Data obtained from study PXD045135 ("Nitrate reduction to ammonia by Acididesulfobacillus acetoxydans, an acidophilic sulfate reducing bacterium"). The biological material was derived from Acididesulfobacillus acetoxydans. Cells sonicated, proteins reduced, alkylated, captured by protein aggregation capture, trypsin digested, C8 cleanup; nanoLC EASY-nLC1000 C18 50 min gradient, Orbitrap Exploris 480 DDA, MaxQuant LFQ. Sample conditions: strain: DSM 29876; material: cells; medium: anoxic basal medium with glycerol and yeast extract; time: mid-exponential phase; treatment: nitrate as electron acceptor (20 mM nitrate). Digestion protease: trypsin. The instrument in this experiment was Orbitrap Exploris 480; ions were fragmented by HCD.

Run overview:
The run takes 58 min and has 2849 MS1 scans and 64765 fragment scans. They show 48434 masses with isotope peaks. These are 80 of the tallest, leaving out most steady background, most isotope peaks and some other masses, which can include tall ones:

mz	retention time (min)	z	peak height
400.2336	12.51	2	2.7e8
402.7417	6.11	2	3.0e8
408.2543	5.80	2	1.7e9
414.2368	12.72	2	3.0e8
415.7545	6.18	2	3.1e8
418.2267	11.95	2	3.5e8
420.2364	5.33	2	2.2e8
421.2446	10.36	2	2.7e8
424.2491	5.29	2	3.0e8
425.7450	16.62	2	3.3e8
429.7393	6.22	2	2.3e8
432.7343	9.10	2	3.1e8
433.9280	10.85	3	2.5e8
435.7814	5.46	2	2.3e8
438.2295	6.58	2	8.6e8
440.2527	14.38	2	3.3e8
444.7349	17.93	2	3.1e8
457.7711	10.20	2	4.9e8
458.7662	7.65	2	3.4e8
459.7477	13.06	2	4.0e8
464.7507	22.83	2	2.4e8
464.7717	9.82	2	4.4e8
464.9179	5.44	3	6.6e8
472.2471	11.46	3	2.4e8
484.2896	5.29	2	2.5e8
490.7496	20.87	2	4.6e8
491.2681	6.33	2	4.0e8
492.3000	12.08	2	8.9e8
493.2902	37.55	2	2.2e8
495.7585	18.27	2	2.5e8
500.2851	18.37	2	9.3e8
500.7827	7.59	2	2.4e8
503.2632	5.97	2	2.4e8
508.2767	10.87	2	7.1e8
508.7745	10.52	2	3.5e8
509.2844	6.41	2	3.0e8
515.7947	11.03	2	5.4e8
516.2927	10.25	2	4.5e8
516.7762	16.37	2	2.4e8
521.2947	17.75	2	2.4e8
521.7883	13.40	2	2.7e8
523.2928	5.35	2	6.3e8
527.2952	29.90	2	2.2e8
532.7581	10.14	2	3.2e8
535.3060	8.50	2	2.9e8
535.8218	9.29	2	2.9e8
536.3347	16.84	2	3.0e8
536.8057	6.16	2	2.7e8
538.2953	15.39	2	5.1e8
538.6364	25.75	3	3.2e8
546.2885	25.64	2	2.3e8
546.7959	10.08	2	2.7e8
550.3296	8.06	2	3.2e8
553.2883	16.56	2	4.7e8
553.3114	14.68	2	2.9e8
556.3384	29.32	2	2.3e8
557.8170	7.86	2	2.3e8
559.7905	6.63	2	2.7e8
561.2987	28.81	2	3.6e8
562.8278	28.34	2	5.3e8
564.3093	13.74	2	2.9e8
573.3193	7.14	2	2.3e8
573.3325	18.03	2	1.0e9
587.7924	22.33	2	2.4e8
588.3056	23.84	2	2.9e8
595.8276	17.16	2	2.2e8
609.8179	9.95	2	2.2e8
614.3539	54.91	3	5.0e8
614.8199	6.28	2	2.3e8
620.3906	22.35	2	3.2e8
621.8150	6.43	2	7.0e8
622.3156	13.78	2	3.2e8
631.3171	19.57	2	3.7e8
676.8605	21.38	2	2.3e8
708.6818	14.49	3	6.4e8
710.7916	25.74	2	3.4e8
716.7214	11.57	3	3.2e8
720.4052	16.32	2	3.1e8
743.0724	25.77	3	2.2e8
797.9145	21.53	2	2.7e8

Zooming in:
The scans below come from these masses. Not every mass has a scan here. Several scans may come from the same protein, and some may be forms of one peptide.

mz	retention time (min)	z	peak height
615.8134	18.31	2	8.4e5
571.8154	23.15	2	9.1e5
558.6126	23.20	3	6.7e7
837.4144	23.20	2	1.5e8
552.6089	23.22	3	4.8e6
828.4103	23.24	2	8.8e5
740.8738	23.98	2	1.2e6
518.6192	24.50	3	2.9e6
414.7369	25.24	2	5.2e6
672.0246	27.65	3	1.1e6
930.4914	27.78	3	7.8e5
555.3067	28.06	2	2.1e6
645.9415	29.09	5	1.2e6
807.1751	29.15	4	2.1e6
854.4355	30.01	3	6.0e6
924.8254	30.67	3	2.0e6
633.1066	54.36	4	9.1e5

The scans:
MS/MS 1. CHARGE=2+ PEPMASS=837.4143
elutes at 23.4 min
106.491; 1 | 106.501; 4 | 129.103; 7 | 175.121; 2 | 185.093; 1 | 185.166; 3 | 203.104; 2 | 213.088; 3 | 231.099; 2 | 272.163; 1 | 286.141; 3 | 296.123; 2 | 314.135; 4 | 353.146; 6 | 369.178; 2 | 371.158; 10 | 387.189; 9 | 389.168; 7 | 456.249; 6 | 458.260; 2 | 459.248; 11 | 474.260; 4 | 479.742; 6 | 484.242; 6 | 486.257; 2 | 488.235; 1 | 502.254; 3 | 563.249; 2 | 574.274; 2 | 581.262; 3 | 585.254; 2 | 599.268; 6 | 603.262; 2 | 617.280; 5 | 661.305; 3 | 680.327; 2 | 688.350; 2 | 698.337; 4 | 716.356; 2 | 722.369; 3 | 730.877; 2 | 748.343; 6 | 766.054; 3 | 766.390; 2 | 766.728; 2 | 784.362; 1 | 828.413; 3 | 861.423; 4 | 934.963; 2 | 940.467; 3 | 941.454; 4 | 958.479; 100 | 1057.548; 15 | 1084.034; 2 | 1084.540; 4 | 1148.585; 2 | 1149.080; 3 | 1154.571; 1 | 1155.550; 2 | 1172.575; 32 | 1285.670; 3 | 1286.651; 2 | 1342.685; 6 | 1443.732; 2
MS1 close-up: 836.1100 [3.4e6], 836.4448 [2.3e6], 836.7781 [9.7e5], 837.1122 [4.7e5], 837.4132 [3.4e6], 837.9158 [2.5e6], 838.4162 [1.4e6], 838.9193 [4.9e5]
Leading candidate: ETTGIDVPLSSDHFR
Reliability: almost certain
From: Aldehyde dehydrogenase B (DEACI_0771, A0A8S0WW96)
Assignments:
- y1, 175.121
- a2, 203.104
- b2-H2O, 213.088
- b2, 231.099
- internal TGI, 272.163
- internal GID, 286.141
- b3-H2O, 314.135
- b4-H2O, 371.158
- internal TGID, 387.189
- b4, 389.168
- y3, 459.248
- a5, 474.260
- y8²⁺, 479.742
- b5-H2O, 484.242
- b5, 502.254
- y4, 574.274
- b6-H2O, 599.268
- b6, 617.280
- y5, 661.305
- a7, 688.350
- b7-H2O, 698.337
- b7, 716.356
- y13²⁺, 722.369
- y6, 748.343
- precursor-H2O²⁺, 828.413
- y7, 861.423
- y8-H2O, 940.467
- y8-NH3, 941.454
- y8, 958.479
- y9, 1057.548
- y10-H2O, 1154.571
- y10-NH3, 1155.550
- y10, 1172.575
- y11, 1285.670
- y12, 1342.685
- y13, 1443.732

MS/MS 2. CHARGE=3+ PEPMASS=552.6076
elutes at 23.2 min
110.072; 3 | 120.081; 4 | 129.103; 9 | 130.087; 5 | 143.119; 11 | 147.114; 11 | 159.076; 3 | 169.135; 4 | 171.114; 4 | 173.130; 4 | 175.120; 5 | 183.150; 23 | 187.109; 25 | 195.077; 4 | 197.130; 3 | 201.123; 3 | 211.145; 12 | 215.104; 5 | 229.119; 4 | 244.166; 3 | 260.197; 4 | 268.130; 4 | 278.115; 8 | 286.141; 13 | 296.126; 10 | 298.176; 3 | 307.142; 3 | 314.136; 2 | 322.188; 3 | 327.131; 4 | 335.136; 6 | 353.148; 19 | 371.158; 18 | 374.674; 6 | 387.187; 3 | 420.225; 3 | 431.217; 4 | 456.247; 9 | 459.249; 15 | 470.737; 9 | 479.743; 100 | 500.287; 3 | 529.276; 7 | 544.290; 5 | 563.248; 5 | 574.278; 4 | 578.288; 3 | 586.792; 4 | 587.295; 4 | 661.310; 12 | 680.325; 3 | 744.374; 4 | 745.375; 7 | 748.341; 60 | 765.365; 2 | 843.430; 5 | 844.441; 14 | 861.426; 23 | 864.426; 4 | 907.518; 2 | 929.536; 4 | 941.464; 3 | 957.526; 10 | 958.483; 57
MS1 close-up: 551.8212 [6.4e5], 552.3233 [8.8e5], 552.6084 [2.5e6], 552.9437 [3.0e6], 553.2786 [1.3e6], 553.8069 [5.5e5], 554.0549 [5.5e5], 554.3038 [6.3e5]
Relative to scan 1, this peptide measures about 18.01 Da lighter. The peaks in common include scan 1's y1, y3, y4, y5, y6, y7, y8 and y8²⁺. Moved by the same mass: scan 1's b4 to 371.158.
Leading candidate: (pyro)-ETTGIDVPLSSDHFR
Reliability: more likely than not
From: Aldehyde dehydrogenase B (DEACI_0771, A0A8S0WW96), if the peptide is right
Assignments:
- H immonium, 110.072
- F immonium, 120.081
- internal GI-CO, 143.119
- internal TG, 159.076
- internal VP-CO, 169.135
- internal GI, 171.114
- internal LS-CO, 173.130
- y1, 175.120
- internal PL-CO, 183.150
- internal DV-CO, 187.109
- b2-H2O, 195.077
- internal VP, 197.130
- internal LS, 201.123
- internal PL, 211.145
- internal DV, 215.104
- internal ID, 229.119
- a3, 286.141
- b3-H2O, 296.126
- internal PLS, 298.176
- b3, 314.136
- y2, 322.188
- b4-H2O, 353.148
- b4, 371.158
- y6²⁺, 374.674
- internal TGID, 387.187
- y7²⁺, 431.217
- y3, 459.249
- y8-H2O²⁺, 470.737
- y8²⁺, 479.743
- y9²⁺, 529.276
- y4, 574.278
- y10²⁺, 586.792
- y10²⁺ 13C, 587.295
- y5, 661.310
- b7-H2O, 680.325
- y6, 748.341
- y7, 861.426
- y8, 958.483

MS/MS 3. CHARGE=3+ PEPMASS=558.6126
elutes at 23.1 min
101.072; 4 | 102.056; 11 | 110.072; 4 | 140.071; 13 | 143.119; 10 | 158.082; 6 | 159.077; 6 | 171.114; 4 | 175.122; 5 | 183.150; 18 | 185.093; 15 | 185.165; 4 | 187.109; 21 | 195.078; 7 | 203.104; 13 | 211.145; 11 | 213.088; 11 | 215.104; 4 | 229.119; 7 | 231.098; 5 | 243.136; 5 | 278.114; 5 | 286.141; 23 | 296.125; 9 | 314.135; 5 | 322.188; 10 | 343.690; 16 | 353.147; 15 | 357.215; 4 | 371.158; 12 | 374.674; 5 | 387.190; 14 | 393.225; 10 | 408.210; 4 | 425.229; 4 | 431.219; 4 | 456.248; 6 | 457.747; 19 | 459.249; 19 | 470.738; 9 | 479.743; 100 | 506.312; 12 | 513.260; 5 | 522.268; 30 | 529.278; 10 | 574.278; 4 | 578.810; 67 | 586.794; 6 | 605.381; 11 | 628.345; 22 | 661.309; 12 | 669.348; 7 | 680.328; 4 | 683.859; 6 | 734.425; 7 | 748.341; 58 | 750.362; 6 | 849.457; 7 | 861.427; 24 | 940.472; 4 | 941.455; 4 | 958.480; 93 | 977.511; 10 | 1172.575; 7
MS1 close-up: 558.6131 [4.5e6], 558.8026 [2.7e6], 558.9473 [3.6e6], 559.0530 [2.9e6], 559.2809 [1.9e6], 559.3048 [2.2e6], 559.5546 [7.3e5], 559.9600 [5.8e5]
The same neutral mass as scan 1, in a different charge state and at about the same time. Shared peaks include that scan's y3, y4, y5, y6, y7, y8, y8²⁺ and y10.
Leading candidate: ETTGIDVPLSSDHFR
Reliability: almost certain
From: Aldehyde dehydrogenase B (DEACI_0771, A0A8S0WW96)
Assignments:
- a1, 102.056
- H immonium, 110.072
- internal GI-CO, 143.119
- internal TG, 159.077
- internal GI, 171.114
- y1, 175.122
- internal PL-CO, 183.150
- internal DV-CO, 187.109
- a2, 203.104
- internal PL, 211.145
- b2-H2O, 213.088
- internal DV, 215.104
- internal ID, 229.119
- b2, 231.098
- internal GID, 286.141
- b3-H2O, 314.135
- y2, 322.188
- b4-H2O, 371.158
- y6²⁺, 374.674
- internal TGID, 387.190
- y7²⁺, 431.219
- y3, 459.249
- y8-H2O²⁺, 470.738
- y8²⁺, 479.743
- y9²⁺, 529.278
- y4, 574.278
- y10²⁺, 586.794
- y5, 661.309
- y6, 748.341
- b14²⁺, 750.362
- y7, 861.427
- y8-H2O, 940.472
- y8-NH3, 941.455
- y8, 958.480
- y10, 1172.575
Likely interfering peptide: AIHALVEDQVLEVEPGRNSR, 4+, precursor 558.80. Ions: b4 393.225, b5 506.312, b6 605.381, b7 734.425, b8 849.457, b9 977.511

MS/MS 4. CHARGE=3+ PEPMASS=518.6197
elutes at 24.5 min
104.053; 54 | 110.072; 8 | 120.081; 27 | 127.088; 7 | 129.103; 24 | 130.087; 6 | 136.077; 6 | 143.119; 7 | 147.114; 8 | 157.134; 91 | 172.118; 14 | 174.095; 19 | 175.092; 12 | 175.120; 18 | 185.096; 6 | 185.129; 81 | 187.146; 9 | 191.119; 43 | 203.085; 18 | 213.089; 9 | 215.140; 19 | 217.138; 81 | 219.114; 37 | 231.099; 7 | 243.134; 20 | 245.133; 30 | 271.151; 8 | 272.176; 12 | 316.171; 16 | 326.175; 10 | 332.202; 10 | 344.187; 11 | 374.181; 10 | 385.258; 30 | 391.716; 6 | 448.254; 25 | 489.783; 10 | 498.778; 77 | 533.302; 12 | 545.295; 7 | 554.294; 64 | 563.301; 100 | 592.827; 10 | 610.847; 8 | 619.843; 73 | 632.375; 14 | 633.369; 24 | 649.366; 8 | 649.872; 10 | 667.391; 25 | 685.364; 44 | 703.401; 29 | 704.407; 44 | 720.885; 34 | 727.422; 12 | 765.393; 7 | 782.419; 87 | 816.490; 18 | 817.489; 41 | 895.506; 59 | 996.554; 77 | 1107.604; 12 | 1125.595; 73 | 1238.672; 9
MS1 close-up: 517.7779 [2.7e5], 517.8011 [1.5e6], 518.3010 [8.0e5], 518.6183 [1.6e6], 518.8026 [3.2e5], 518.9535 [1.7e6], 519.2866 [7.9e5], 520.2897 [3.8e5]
Leading candidate: LAMIETLDN(-nh3)GKPIR
Reliability: more likely than not
From: Aldehyde dehydrogenase B (DEACI_0771, A0A8S0WW96), if the peptide is right
Assignments:
- M immonium, 104.053
- a2, 157.134
- internal AM-CO, 175.092
- y1, 175.120
- b2, 185.129
- internal TL-CO, 187.146
- internal AM, 203.085
- internal ET-H2O, 213.089
- internal TL, 215.140
- internal MI-CO, 217.138
- internal ET, 231.099
- internal IE, 243.134
- internal MI, 245.133
- b3, 316.171
- y3, 385.258
- y7²⁺, 391.716
- y8²⁺, 448.254
- y9²⁺, 498.778
- y10-H2O²⁺, 554.294
- y10²⁺, 563.301
- y11²⁺, 619.843
- y6, 667.391
- y12²⁺, 685.364
- y13²⁺, 720.885
- y7-NH3, 765.393
- y7, 782.419
- y8, 895.506
- y9, 996.554
- y10, 1125.595
- y11, 1238.672

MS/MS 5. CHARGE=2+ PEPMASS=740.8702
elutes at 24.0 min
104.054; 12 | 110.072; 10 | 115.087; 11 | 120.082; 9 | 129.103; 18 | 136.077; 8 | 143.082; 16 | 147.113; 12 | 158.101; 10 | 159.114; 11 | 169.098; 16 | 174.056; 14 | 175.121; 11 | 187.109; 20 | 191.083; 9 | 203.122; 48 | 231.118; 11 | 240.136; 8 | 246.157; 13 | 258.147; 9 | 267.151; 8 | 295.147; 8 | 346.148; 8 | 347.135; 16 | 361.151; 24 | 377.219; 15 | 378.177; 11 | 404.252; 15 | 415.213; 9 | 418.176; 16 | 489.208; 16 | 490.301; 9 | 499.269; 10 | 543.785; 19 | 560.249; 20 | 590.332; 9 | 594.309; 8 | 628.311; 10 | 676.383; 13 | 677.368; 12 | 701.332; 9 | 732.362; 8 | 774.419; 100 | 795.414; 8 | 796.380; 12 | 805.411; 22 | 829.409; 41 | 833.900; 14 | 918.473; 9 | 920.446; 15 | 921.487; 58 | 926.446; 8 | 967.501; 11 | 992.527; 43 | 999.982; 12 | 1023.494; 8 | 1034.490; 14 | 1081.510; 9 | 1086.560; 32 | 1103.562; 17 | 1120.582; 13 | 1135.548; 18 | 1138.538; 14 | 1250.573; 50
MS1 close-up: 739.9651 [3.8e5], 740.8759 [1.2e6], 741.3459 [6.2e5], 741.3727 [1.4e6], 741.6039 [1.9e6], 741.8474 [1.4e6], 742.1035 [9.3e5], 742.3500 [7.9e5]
Leading candidate: AAW(diox)QAFPSWKEK
Reliability: highly likely
From: Aldehyde dehydrogenase B (DEACI_0771, A0A8S0WW96)
Assignments:
- a2, 115.087
- F immonium, 120.082
- y1-H2O, 129.103
- b2, 143.082
- y1, 147.113
- y2-H2O, 258.147
- b3, 361.151
- y3, 404.252
- internal AW(diox)Q, 418.176
- b4, 489.208
- internal PSWK, 499.269
- b5, 560.249
- y4, 590.332
- internal PSWKE, 628.311
- y5, 677.368
- precursor-NH3²⁺, 732.362
- y6, 774.419
- y7, 921.487
- y8, 992.527
- y9-NH3, 1103.562
- y9, 1120.582

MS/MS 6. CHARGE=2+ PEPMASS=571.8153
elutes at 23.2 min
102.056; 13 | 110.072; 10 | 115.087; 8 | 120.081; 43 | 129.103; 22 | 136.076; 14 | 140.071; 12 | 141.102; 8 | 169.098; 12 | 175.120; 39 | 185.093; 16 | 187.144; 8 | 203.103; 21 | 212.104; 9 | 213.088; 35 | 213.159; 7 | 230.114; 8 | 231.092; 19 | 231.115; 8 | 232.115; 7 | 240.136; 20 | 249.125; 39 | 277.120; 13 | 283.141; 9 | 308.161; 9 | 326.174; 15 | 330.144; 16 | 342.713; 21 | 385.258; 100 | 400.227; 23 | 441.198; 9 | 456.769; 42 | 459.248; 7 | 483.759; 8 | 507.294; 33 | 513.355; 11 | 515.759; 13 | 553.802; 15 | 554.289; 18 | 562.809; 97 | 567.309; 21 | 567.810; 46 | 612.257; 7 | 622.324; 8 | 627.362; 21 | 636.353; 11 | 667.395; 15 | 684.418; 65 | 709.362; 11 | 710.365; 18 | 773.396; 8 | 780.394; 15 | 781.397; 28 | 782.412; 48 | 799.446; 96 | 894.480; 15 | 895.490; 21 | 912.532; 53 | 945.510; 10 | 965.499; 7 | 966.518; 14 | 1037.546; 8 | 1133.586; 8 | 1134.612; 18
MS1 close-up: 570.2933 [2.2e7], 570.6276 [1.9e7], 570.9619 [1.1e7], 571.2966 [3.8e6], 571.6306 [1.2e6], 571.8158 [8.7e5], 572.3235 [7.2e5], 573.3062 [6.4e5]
Leading candidate: ETLDNGKPIR
Reliability: almost certain
From: Aldehyde dehydrogenase B (DEACI_0771, A0A8S0WW96)
Assignments:
- a1, 102.056
- y1, 175.120
- a2, 203.103
- b2-H2O, 213.088
- b3-H2O, 326.174
- y6²⁺, 342.713
- y3, 385.258
- y7²⁺, 400.227
- b4-H2O, 441.198
- y8²⁺, 456.769
- y9²⁺, 507.294
- y4, 513.355
- precursor-H2O²⁺, 562.809
- y6-NH3, 667.395
- y6, 684.418
- y7, 799.446
- y8, 912.532

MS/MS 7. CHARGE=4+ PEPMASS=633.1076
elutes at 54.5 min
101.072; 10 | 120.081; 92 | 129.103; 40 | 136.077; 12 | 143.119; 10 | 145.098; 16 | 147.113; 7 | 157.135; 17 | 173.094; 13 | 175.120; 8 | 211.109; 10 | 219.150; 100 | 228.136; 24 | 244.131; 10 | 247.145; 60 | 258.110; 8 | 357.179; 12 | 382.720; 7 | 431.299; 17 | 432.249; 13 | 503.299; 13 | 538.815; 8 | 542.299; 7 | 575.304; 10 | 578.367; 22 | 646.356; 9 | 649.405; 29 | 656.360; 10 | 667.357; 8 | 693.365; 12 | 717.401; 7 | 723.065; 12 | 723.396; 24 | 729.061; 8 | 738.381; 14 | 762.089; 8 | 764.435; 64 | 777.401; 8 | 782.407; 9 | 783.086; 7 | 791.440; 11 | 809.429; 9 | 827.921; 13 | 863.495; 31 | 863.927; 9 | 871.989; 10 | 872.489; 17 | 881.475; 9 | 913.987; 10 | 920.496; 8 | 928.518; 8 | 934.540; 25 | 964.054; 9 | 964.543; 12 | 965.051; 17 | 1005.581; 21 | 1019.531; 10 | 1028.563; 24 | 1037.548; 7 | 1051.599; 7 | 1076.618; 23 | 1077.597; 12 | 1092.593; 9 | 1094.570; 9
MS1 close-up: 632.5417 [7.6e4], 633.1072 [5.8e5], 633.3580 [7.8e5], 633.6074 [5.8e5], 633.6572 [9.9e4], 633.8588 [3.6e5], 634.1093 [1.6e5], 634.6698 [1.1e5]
Leading candidate: VFVQEAIYDKFLAAAVDAFGKVK
Reliability: highly likely
From: Aldehyde dehydrogenase B (DEACI_0771, A0A8S0WW96)
Assignments:
- Q immonium, 101.072
- F immonium, 120.081
- y1-H2O, 129.103
- Y immonium, 136.077
- y1, 147.113
- a2, 219.150
- internal VQ, 228.136
- internal DK, 244.131
- b2, 247.145
- internal QE, 258.110
- internal VQE, 357.179
- y7²⁺, 382.720
- y4, 431.299
- y8²⁺, 432.249
- y10²⁺, 503.299
- y11²⁺, 538.815
- y5, 578.367
- y6, 649.405
- y7, 764.435
- y8, 863.495
- y16²⁺, 871.989
- y16²⁺ 13C, 872.489
- y17²⁺, 928.518
- y9, 934.540
- y18²⁺, 964.054
- y10, 1005.581
- y19²⁺, 1028.563
- y11, 1076.618
- y20²⁺, 1092.593

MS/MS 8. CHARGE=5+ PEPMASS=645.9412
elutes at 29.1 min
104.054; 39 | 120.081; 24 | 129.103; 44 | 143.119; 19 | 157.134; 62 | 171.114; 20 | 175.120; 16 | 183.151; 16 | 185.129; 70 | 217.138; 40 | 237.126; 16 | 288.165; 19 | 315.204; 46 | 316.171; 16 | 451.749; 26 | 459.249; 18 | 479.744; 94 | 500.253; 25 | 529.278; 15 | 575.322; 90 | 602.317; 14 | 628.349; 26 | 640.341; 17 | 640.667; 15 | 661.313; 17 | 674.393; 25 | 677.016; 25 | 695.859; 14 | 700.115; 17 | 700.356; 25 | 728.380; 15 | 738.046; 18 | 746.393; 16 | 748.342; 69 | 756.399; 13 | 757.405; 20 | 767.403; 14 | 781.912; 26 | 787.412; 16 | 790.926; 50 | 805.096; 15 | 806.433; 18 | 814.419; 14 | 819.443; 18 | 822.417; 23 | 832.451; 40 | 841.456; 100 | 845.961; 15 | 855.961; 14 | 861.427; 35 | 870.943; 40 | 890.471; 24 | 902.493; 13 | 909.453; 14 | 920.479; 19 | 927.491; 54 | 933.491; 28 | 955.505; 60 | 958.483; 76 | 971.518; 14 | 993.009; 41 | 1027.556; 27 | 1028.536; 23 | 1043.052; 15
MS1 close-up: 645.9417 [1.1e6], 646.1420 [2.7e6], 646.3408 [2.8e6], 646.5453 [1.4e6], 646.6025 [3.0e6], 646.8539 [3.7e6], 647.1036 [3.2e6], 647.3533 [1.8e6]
Compared with scan 3, this peptide measures about 1551.85 Da heavier. Shared peaks include scan 3's y1, y3, y5, y6, y7, y8, y8²⁺ and y9²⁺.
Leading candidate: LAMIETLDNGKPIRETTGIDVPLSSDHFR
Reliability: highly likely
From: Aldehyde dehydrogenase B (DEACI_0771, A0A8S0WW96)
Assignments:
- M immonium, 104.054
- F immonium, 120.081
- a2, 157.134
- y1, 175.120
- b2, 185.129
- b3, 316.171
- y3, 459.249
- y8²⁺, 479.744
- y9²⁺, 529.278
- y5, 661.313
- y6, 748.342
- b15-H2O²⁺, 832.451
- b15²⁺, 841.456
- y7, 861.427
- b17-H2O²⁺, 933.491
- y8, 958.483
- b19²⁺, 1027.556
Likely interfering peptide: AVLDKMEAQLRPVETPMVPYPAK, 4+, precursor 646.60. Ions: b2 171.114, y3 315.204, y5 575.322, y6 674.393, b7 787.412, y8 902.493

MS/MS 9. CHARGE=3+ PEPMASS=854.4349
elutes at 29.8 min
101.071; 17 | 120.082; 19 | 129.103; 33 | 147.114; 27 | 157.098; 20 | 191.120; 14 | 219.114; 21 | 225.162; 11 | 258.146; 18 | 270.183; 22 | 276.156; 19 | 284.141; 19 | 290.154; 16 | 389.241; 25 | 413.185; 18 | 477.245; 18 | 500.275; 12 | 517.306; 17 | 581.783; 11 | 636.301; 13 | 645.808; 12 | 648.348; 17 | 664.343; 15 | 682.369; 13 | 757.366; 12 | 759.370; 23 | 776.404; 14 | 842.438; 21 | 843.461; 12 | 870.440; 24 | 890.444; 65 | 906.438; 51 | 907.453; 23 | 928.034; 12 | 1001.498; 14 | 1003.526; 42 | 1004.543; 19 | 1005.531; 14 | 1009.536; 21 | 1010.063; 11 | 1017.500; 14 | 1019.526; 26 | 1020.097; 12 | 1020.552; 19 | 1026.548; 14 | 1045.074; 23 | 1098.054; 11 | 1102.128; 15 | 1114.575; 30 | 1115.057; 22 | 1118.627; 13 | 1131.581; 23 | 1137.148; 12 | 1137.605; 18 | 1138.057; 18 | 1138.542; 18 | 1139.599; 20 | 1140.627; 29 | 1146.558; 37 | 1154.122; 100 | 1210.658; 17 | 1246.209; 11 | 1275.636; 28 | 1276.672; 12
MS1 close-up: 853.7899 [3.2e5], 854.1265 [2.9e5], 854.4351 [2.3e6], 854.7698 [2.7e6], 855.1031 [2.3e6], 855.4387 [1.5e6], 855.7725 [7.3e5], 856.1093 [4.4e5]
Leading candidate: VGLPWEKDTLM(ox)GSQINQMQLEK
Reliability: almost certain
From: Aldehyde dehydrogenase B (DEACI_0771, A0A8S0WW96)
Assignments:
- Q immonium, 101.071
- a2, 129.103
- y1, 147.114
- b2, 157.098
- y2-H2O, 258.146
- b3, 270.183
- y2, 276.156
- internal PW, 284.141
- y3, 389.241
- internal PWE, 413.185
- y4-NH3, 500.275
- y4, 517.306
- y5, 648.348
- b6-H2O, 664.343
- b6, 682.369
- y6-NH3, 759.370
- y6, 776.404
- y7, 890.444
- b8-H2O, 907.453
- y8, 1003.526
- y9-NH3, 1114.575
- y9, 1131.581
- y19-NH3²⁺, 1138.057
- b10, 1139.599
- y19²⁺, 1146.558
- y11, 1275.636

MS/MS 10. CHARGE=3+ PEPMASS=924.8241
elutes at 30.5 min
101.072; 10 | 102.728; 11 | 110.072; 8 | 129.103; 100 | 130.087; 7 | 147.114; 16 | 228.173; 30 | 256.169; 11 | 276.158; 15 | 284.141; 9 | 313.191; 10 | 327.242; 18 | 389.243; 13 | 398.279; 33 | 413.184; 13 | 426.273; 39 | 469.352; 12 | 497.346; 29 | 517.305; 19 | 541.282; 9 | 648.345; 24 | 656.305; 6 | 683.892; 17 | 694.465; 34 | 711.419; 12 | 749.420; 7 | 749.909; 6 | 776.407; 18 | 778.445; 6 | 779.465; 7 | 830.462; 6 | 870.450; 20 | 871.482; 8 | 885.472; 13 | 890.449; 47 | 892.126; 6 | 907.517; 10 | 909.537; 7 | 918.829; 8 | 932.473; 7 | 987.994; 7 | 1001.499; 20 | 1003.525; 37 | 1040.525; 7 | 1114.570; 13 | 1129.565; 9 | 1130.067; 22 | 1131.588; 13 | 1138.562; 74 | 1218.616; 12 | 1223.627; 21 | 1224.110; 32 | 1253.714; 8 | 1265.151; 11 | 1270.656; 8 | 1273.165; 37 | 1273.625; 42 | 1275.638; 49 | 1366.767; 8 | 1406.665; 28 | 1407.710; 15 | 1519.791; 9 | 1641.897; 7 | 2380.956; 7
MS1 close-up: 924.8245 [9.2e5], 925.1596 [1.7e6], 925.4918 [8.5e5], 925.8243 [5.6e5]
Relative to scan 9, the neutral mass is about 211.17 Da heavier. The peaks in common include that scan's y3, y4, y5, y6, y7, y8, y9 and y11.
Leading candidate: VKVGLPWEKDTLMGSQINQMQLEK
Reliability: almost certain
From: Aldehyde dehydrogenase B (DEACI_0771, A0A8S0WW96)
Assignments:
- Q immonium, 101.072
- y1-H2O, 129.103
- y1-NH3, 130.087
- y1, 147.114
- b2, 228.173
- y2, 276.158
- internal PW, 284.141
- b3, 327.242
- y3, 389.243
- internal KVGL, 398.279
- internal PWE, 413.184
- a5, 469.352
- b5, 497.346
- y4, 517.305
- internal PWEK, 541.282
- y5, 648.345
- internal PWEKD, 656.305
- b12²⁺, 683.892
- b13²⁺, 749.420
- y6, 776.407
- b16²⁺, 885.472
- y7, 890.449
- b8, 909.537
- precursor-H2O³⁺, 918.829
- y16²⁺, 932.473
- y17-H2O²⁺, 987.994
- y8, 1003.525
- y9-NH3, 1114.570
- y19-H2O²⁺, 1129.565
- y19-NH3²⁺, 1130.067
- y9, 1131.588
- y19²⁺, 1138.562
- y10, 1218.616
- y21²⁺, 1223.627
- b11, 1253.714
- y22²⁺, 1273.165
- y11, 1275.638
- b12, 1366.767
- y12, 1406.665
- y13, 1519.791
- b15, 1641.897

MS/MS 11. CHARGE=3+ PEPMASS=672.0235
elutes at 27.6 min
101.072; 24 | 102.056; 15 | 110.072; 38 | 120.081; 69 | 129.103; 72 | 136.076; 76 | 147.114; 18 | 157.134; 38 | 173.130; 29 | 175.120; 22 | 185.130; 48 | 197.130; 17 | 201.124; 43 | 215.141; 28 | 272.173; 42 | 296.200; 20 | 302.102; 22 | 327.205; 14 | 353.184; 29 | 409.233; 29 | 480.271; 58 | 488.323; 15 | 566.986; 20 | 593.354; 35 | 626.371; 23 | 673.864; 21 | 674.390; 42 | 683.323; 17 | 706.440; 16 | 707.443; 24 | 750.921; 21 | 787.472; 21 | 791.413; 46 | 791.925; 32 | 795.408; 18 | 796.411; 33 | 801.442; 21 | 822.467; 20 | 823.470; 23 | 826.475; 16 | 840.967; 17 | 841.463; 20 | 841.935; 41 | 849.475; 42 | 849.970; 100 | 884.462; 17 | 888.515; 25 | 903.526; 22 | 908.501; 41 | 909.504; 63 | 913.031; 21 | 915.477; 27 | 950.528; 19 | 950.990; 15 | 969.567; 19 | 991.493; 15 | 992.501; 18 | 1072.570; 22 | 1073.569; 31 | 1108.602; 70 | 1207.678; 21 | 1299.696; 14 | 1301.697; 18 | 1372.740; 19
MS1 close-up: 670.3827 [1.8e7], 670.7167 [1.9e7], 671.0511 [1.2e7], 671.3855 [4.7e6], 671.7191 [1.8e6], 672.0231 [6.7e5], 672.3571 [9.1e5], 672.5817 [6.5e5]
Leading candidate: LAFTGSTEVGYTIADAAAKK
Reliability: almost certain
From: Aldehyde dehydrogenase B (DEACI_0771, A0A8S0WW96)
Assignments:
- E immonium, 102.056
- F immonium, 120.081
- y1-H2O, 129.103
- Y immonium, 136.076
- y1, 147.114
- a2, 157.134
- b2, 185.130
- y5, 488.323
- y7, 674.390
- y8, 787.472
- y16²⁺, 791.413
- y17²⁺, 841.935
- y9, 888.515
- y18²⁺, 915.477
- y19²⁺, 950.990
- y11, 1108.602
- y12, 1207.678

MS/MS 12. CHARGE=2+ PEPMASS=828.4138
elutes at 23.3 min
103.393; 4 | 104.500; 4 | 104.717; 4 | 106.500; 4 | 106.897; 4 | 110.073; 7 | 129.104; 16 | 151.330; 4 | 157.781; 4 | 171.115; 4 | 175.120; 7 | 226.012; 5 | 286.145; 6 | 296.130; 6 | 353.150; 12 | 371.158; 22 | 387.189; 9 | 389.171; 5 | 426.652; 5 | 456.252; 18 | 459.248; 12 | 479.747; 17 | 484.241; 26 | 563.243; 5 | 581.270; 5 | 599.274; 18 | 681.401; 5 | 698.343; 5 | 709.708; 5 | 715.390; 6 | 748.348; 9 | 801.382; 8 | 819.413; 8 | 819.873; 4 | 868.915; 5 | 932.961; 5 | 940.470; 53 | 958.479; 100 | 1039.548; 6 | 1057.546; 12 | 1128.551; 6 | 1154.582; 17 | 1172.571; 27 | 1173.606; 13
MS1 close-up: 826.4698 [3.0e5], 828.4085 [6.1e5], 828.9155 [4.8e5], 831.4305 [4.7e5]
Compared with scan 1, this peptide measures about 18.00 Da lighter. The peaks in common include scan 1's y1, y3, y6, y8, y8²⁺, y9 and y10. Moved by the same mass: that scan's b4 to 371.158, b5 to 484.241, b6 to 599.274, b7 to 698.343.
Leading candidate: (pyro)-ETTGIDVPLSSDHFR
Reliability: more likely than not
From: Aldehyde dehydrogenase B (DEACI_0771, A0A8S0WW96), if the peptide is right
Assignments:
- H immonium, 110.073
- internal GI, 171.115
- y1, 175.120
- a3, 286.145
- b3-H2O, 296.130
- b4-H2O, 353.150
- b4, 371.158
- internal TGID, 387.189
- y3, 459.248
- y8²⁺, 479.747
- b5, 484.241
- b6-H2O, 581.270
- b6, 599.274
- b7, 698.343
- y6, 748.348
- precursor-H2O²⁺, 819.413
- y8-H2O, 940.470
- y8, 958.479
- y9-H2O, 1039.548
- y9, 1057.546
- y10-H2O, 1154.582
- y10, 1172.571

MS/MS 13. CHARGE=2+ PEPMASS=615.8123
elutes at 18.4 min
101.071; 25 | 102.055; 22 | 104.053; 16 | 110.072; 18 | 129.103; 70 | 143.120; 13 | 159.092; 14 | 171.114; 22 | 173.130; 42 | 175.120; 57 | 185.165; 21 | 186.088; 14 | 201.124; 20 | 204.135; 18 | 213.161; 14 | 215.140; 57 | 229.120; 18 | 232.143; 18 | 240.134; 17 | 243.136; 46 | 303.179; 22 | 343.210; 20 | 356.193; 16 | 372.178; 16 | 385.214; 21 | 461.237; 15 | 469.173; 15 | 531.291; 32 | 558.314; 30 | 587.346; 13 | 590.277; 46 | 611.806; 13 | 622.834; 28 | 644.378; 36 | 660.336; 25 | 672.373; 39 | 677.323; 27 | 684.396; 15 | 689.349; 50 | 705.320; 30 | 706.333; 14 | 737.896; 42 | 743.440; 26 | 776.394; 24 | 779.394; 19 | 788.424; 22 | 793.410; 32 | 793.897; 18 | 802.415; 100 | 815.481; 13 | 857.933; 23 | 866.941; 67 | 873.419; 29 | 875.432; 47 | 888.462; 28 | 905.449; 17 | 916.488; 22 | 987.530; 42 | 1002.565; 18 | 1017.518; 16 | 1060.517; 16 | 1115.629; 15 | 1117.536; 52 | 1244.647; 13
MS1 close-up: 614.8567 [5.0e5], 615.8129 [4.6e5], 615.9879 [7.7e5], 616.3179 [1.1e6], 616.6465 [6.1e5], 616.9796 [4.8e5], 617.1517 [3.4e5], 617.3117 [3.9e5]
Leading candidate: IGGQWVEGAEGK
Reliability: almost certain
From: Aldehyde dehydrogenase B (DEACI_0771, A0A8S0WW96)
Assignments:
- Q immonium, 101.071
- E immonium, 102.055
- y1-H2O, 129.103
- a2, 143.120
- W immonium, 159.092
- b2, 171.114
- y2, 204.135
- b4, 356.193
- y5, 461.237
- y6, 590.277
- y7, 689.349
- y8, 875.432
- y10, 1060.517
- y11, 1117.536

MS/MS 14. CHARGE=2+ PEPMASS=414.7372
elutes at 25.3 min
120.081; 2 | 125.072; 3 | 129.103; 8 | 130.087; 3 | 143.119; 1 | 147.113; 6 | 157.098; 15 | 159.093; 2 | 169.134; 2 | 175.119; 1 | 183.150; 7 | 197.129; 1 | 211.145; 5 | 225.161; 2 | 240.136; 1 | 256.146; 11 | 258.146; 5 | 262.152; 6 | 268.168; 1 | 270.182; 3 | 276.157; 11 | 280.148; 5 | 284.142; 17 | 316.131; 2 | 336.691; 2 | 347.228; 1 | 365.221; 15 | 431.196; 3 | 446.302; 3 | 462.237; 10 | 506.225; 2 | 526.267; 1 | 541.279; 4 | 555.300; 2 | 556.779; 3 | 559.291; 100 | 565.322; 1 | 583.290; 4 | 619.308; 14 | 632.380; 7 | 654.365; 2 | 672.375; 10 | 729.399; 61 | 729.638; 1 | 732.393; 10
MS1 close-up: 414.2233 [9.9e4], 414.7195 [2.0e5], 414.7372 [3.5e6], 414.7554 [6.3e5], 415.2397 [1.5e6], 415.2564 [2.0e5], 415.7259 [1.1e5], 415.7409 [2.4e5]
Against scan 9, the neutral mass is about 1732.82 Da lighter. The peaks in common include scan 9's b2, b3, y1 and y2. Shifted by that mass, divided by the ion's charge: scan 9's y19²⁺ to 280.148 (y4²⁺ here).
Leading candidate: VGLPWEK
Reliability: almost certain
From: Aldehyde dehydrogenase B (DEACI_0771, A0A8S0WW96)
Assignments:
- a2, 129.103
- y1-NH3, 130.087
- y1, 147.113
- b2, 157.098
- W immonium, 159.093
- internal LP-CO, 183.150
- internal LP, 211.145
- internal PW-CO, 256.146
- y2-H2O, 258.146
- internal GLP, 268.168
- b3, 270.182
- y2, 276.157
- y4²⁺, 280.148
- internal PW, 284.142
- internal WE, 316.131
- y5²⁺, 336.691
- y3, 462.237
- internal LPWE, 526.267
- y4-H2O, 541.279
- y4, 559.291
- y5-H2O, 654.365
- y5, 672.375
- y6, 729.399

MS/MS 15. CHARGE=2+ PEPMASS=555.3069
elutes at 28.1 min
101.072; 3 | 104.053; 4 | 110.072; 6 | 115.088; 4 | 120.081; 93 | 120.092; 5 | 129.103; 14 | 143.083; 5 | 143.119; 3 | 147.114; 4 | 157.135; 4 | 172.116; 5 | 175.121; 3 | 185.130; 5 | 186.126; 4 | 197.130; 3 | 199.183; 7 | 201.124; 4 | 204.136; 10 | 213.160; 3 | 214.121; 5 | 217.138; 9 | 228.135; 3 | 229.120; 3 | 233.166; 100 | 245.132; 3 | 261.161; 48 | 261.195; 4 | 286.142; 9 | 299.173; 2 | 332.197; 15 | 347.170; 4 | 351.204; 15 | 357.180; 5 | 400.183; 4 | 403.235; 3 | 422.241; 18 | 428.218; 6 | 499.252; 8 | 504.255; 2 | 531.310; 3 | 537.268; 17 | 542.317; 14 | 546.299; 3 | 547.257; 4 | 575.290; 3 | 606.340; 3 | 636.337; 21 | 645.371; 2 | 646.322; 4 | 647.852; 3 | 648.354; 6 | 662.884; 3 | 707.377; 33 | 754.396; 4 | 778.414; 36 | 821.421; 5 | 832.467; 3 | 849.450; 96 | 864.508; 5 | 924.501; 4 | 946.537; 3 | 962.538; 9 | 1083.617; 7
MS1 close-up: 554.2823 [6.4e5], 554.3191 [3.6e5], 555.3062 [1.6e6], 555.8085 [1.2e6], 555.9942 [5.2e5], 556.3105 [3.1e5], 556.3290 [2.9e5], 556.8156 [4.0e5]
Leading candidate: FLAAAVDAFGK
Reliability: almost certain
From: Aldehyde dehydrogenase B (DEACI_0771, A0A8S0WW96)
Assignments:
- internal AA-CO, 115.088
- F immonium, 120.081
- y1-H2O, 129.103
- internal AA, 143.083
- y1, 147.114
- internal LA-CO, 157.135
- internal LA, 185.130
- y2-H2O, 186.126
- y2, 204.136
- internal AAA, 214.121
- a2, 233.166
- b2, 261.161
- internal AVD, 286.142
- b3, 332.197
- y3, 351.204
- internal AAVD, 357.180
- b4, 403.235
- y4, 422.241
- y5, 537.268
- precursor-H2O²⁺, 546.299
- y6, 636.337
- y7, 707.377
- y8, 778.414
- y9, 849.450
- y10, 962.538

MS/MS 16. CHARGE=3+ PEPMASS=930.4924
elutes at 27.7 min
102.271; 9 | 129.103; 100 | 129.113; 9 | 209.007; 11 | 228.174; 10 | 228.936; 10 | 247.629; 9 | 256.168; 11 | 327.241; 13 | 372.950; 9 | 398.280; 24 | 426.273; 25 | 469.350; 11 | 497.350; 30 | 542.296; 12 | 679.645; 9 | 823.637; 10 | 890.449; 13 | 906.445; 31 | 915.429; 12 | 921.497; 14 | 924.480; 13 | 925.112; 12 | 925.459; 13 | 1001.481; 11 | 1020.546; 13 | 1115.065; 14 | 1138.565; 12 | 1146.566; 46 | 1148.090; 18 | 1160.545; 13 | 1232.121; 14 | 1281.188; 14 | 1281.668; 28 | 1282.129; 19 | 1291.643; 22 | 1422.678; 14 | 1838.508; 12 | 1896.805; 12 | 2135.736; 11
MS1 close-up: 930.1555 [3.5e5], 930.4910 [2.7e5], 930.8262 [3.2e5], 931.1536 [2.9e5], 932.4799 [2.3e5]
Leading candidate: VKVGLPWEKDTLMGSQINQM(ox)QLEK picked at isotope +1
Reliability: highly likely
From: Aldehyde dehydrogenase B (DEACI_0771, A0A8S0WW96)
Assignments:
- y1-H2O, 129.103
- b2, 228.174
- b3, 327.241
- internal KVGL, 398.280
- b5, 497.350
- y7, 906.445
- precursor-NH3³⁺, 924.480
- y19²⁺, 1146.566
- y11, 1291.643
- y12, 1422.678

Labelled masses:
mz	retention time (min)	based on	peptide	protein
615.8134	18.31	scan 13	IGGQWVEGAEGK	Aldehyde dehydrogenase B (A0A8S0WW96)
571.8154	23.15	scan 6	ETLDNGKPIR	Aldehyde dehydrogenase B (A0A8S0WW96)
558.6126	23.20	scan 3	ETTGIDVPLSSDHFR	Aldehyde dehydrogenase B (A0A8S0WW96)
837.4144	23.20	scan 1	ETTGIDVPLSSDHFR	Aldehyde dehydrogenase B (A0A8S0WW96)
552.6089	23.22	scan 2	(pyro)-ETTGIDVPLSSDHFR (uncertain)	Aldehyde dehydrogenase B (A0A8S0WW96), if the peptide is right
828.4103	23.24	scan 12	(pyro)-ETTGIDVPLSSDHFR (uncertain)	Aldehyde dehydrogenase B (A0A8S0WW96), if the peptide is right
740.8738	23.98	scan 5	AAW(diox)QAFPSWKEK	Aldehyde dehydrogenase B (A0A8S0WW96)
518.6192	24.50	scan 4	LAMIETLDN(-nh3)GKPIR (uncertain)	Aldehyde dehydrogenase B (A0A8S0WW96), if the peptide is right
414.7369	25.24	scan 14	VGLPWEK	Aldehyde dehydrogenase B (A0A8S0WW96)
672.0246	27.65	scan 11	LAFTGSTEVGYTIADAAAKK	Aldehyde dehydrogenase B (A0A8S0WW96)
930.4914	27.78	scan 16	VKVGLPWEKDTLMGSQINQM(ox)QLEK picked at isotope +1	Aldehyde dehydrogenase B (A0A8S0WW96)
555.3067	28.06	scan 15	FLAAAVDAFGK	Aldehyde dehydrogenase B (A0A8S0WW96)
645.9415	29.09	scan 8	LAMIETLDNGKPIRETTGIDVPLSSDHFR	Aldehyde dehydrogenase B (A0A8S0WW96)
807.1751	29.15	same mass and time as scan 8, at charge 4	LAMIETLDNGKPIRETTGIDVPLSSDHFR	Aldehyde dehydrogenase B (A0A8S0WW96)
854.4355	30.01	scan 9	VGLPWEKDTLM(ox)GSQINQMQLEK	Aldehyde dehydrogenase B (A0A8S0WW96)
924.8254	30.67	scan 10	VKVGLPWEKDTLMGSQINQMQLEK	Aldehyde dehydrogenase B (A0A8S0WW96)
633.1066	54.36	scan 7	VFVQEAIYDKFLAAAVDAFGKVK	Aldehyde dehydrogenase B (A0A8S0WW96)

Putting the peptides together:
- Scans 1, 3, 5, 6, 7, 8, 9, 10, 11, 13, 14, 15 and 16: 11 peptides of Aldehyde dehydrogenase B (DEACI_0771, A0A8S0WW96). These scans cover residues 13-24, 54-65, 88-116, 226-245 and 292-336 of its 491 residues. Scans 2, 4 and 12 may belong here too.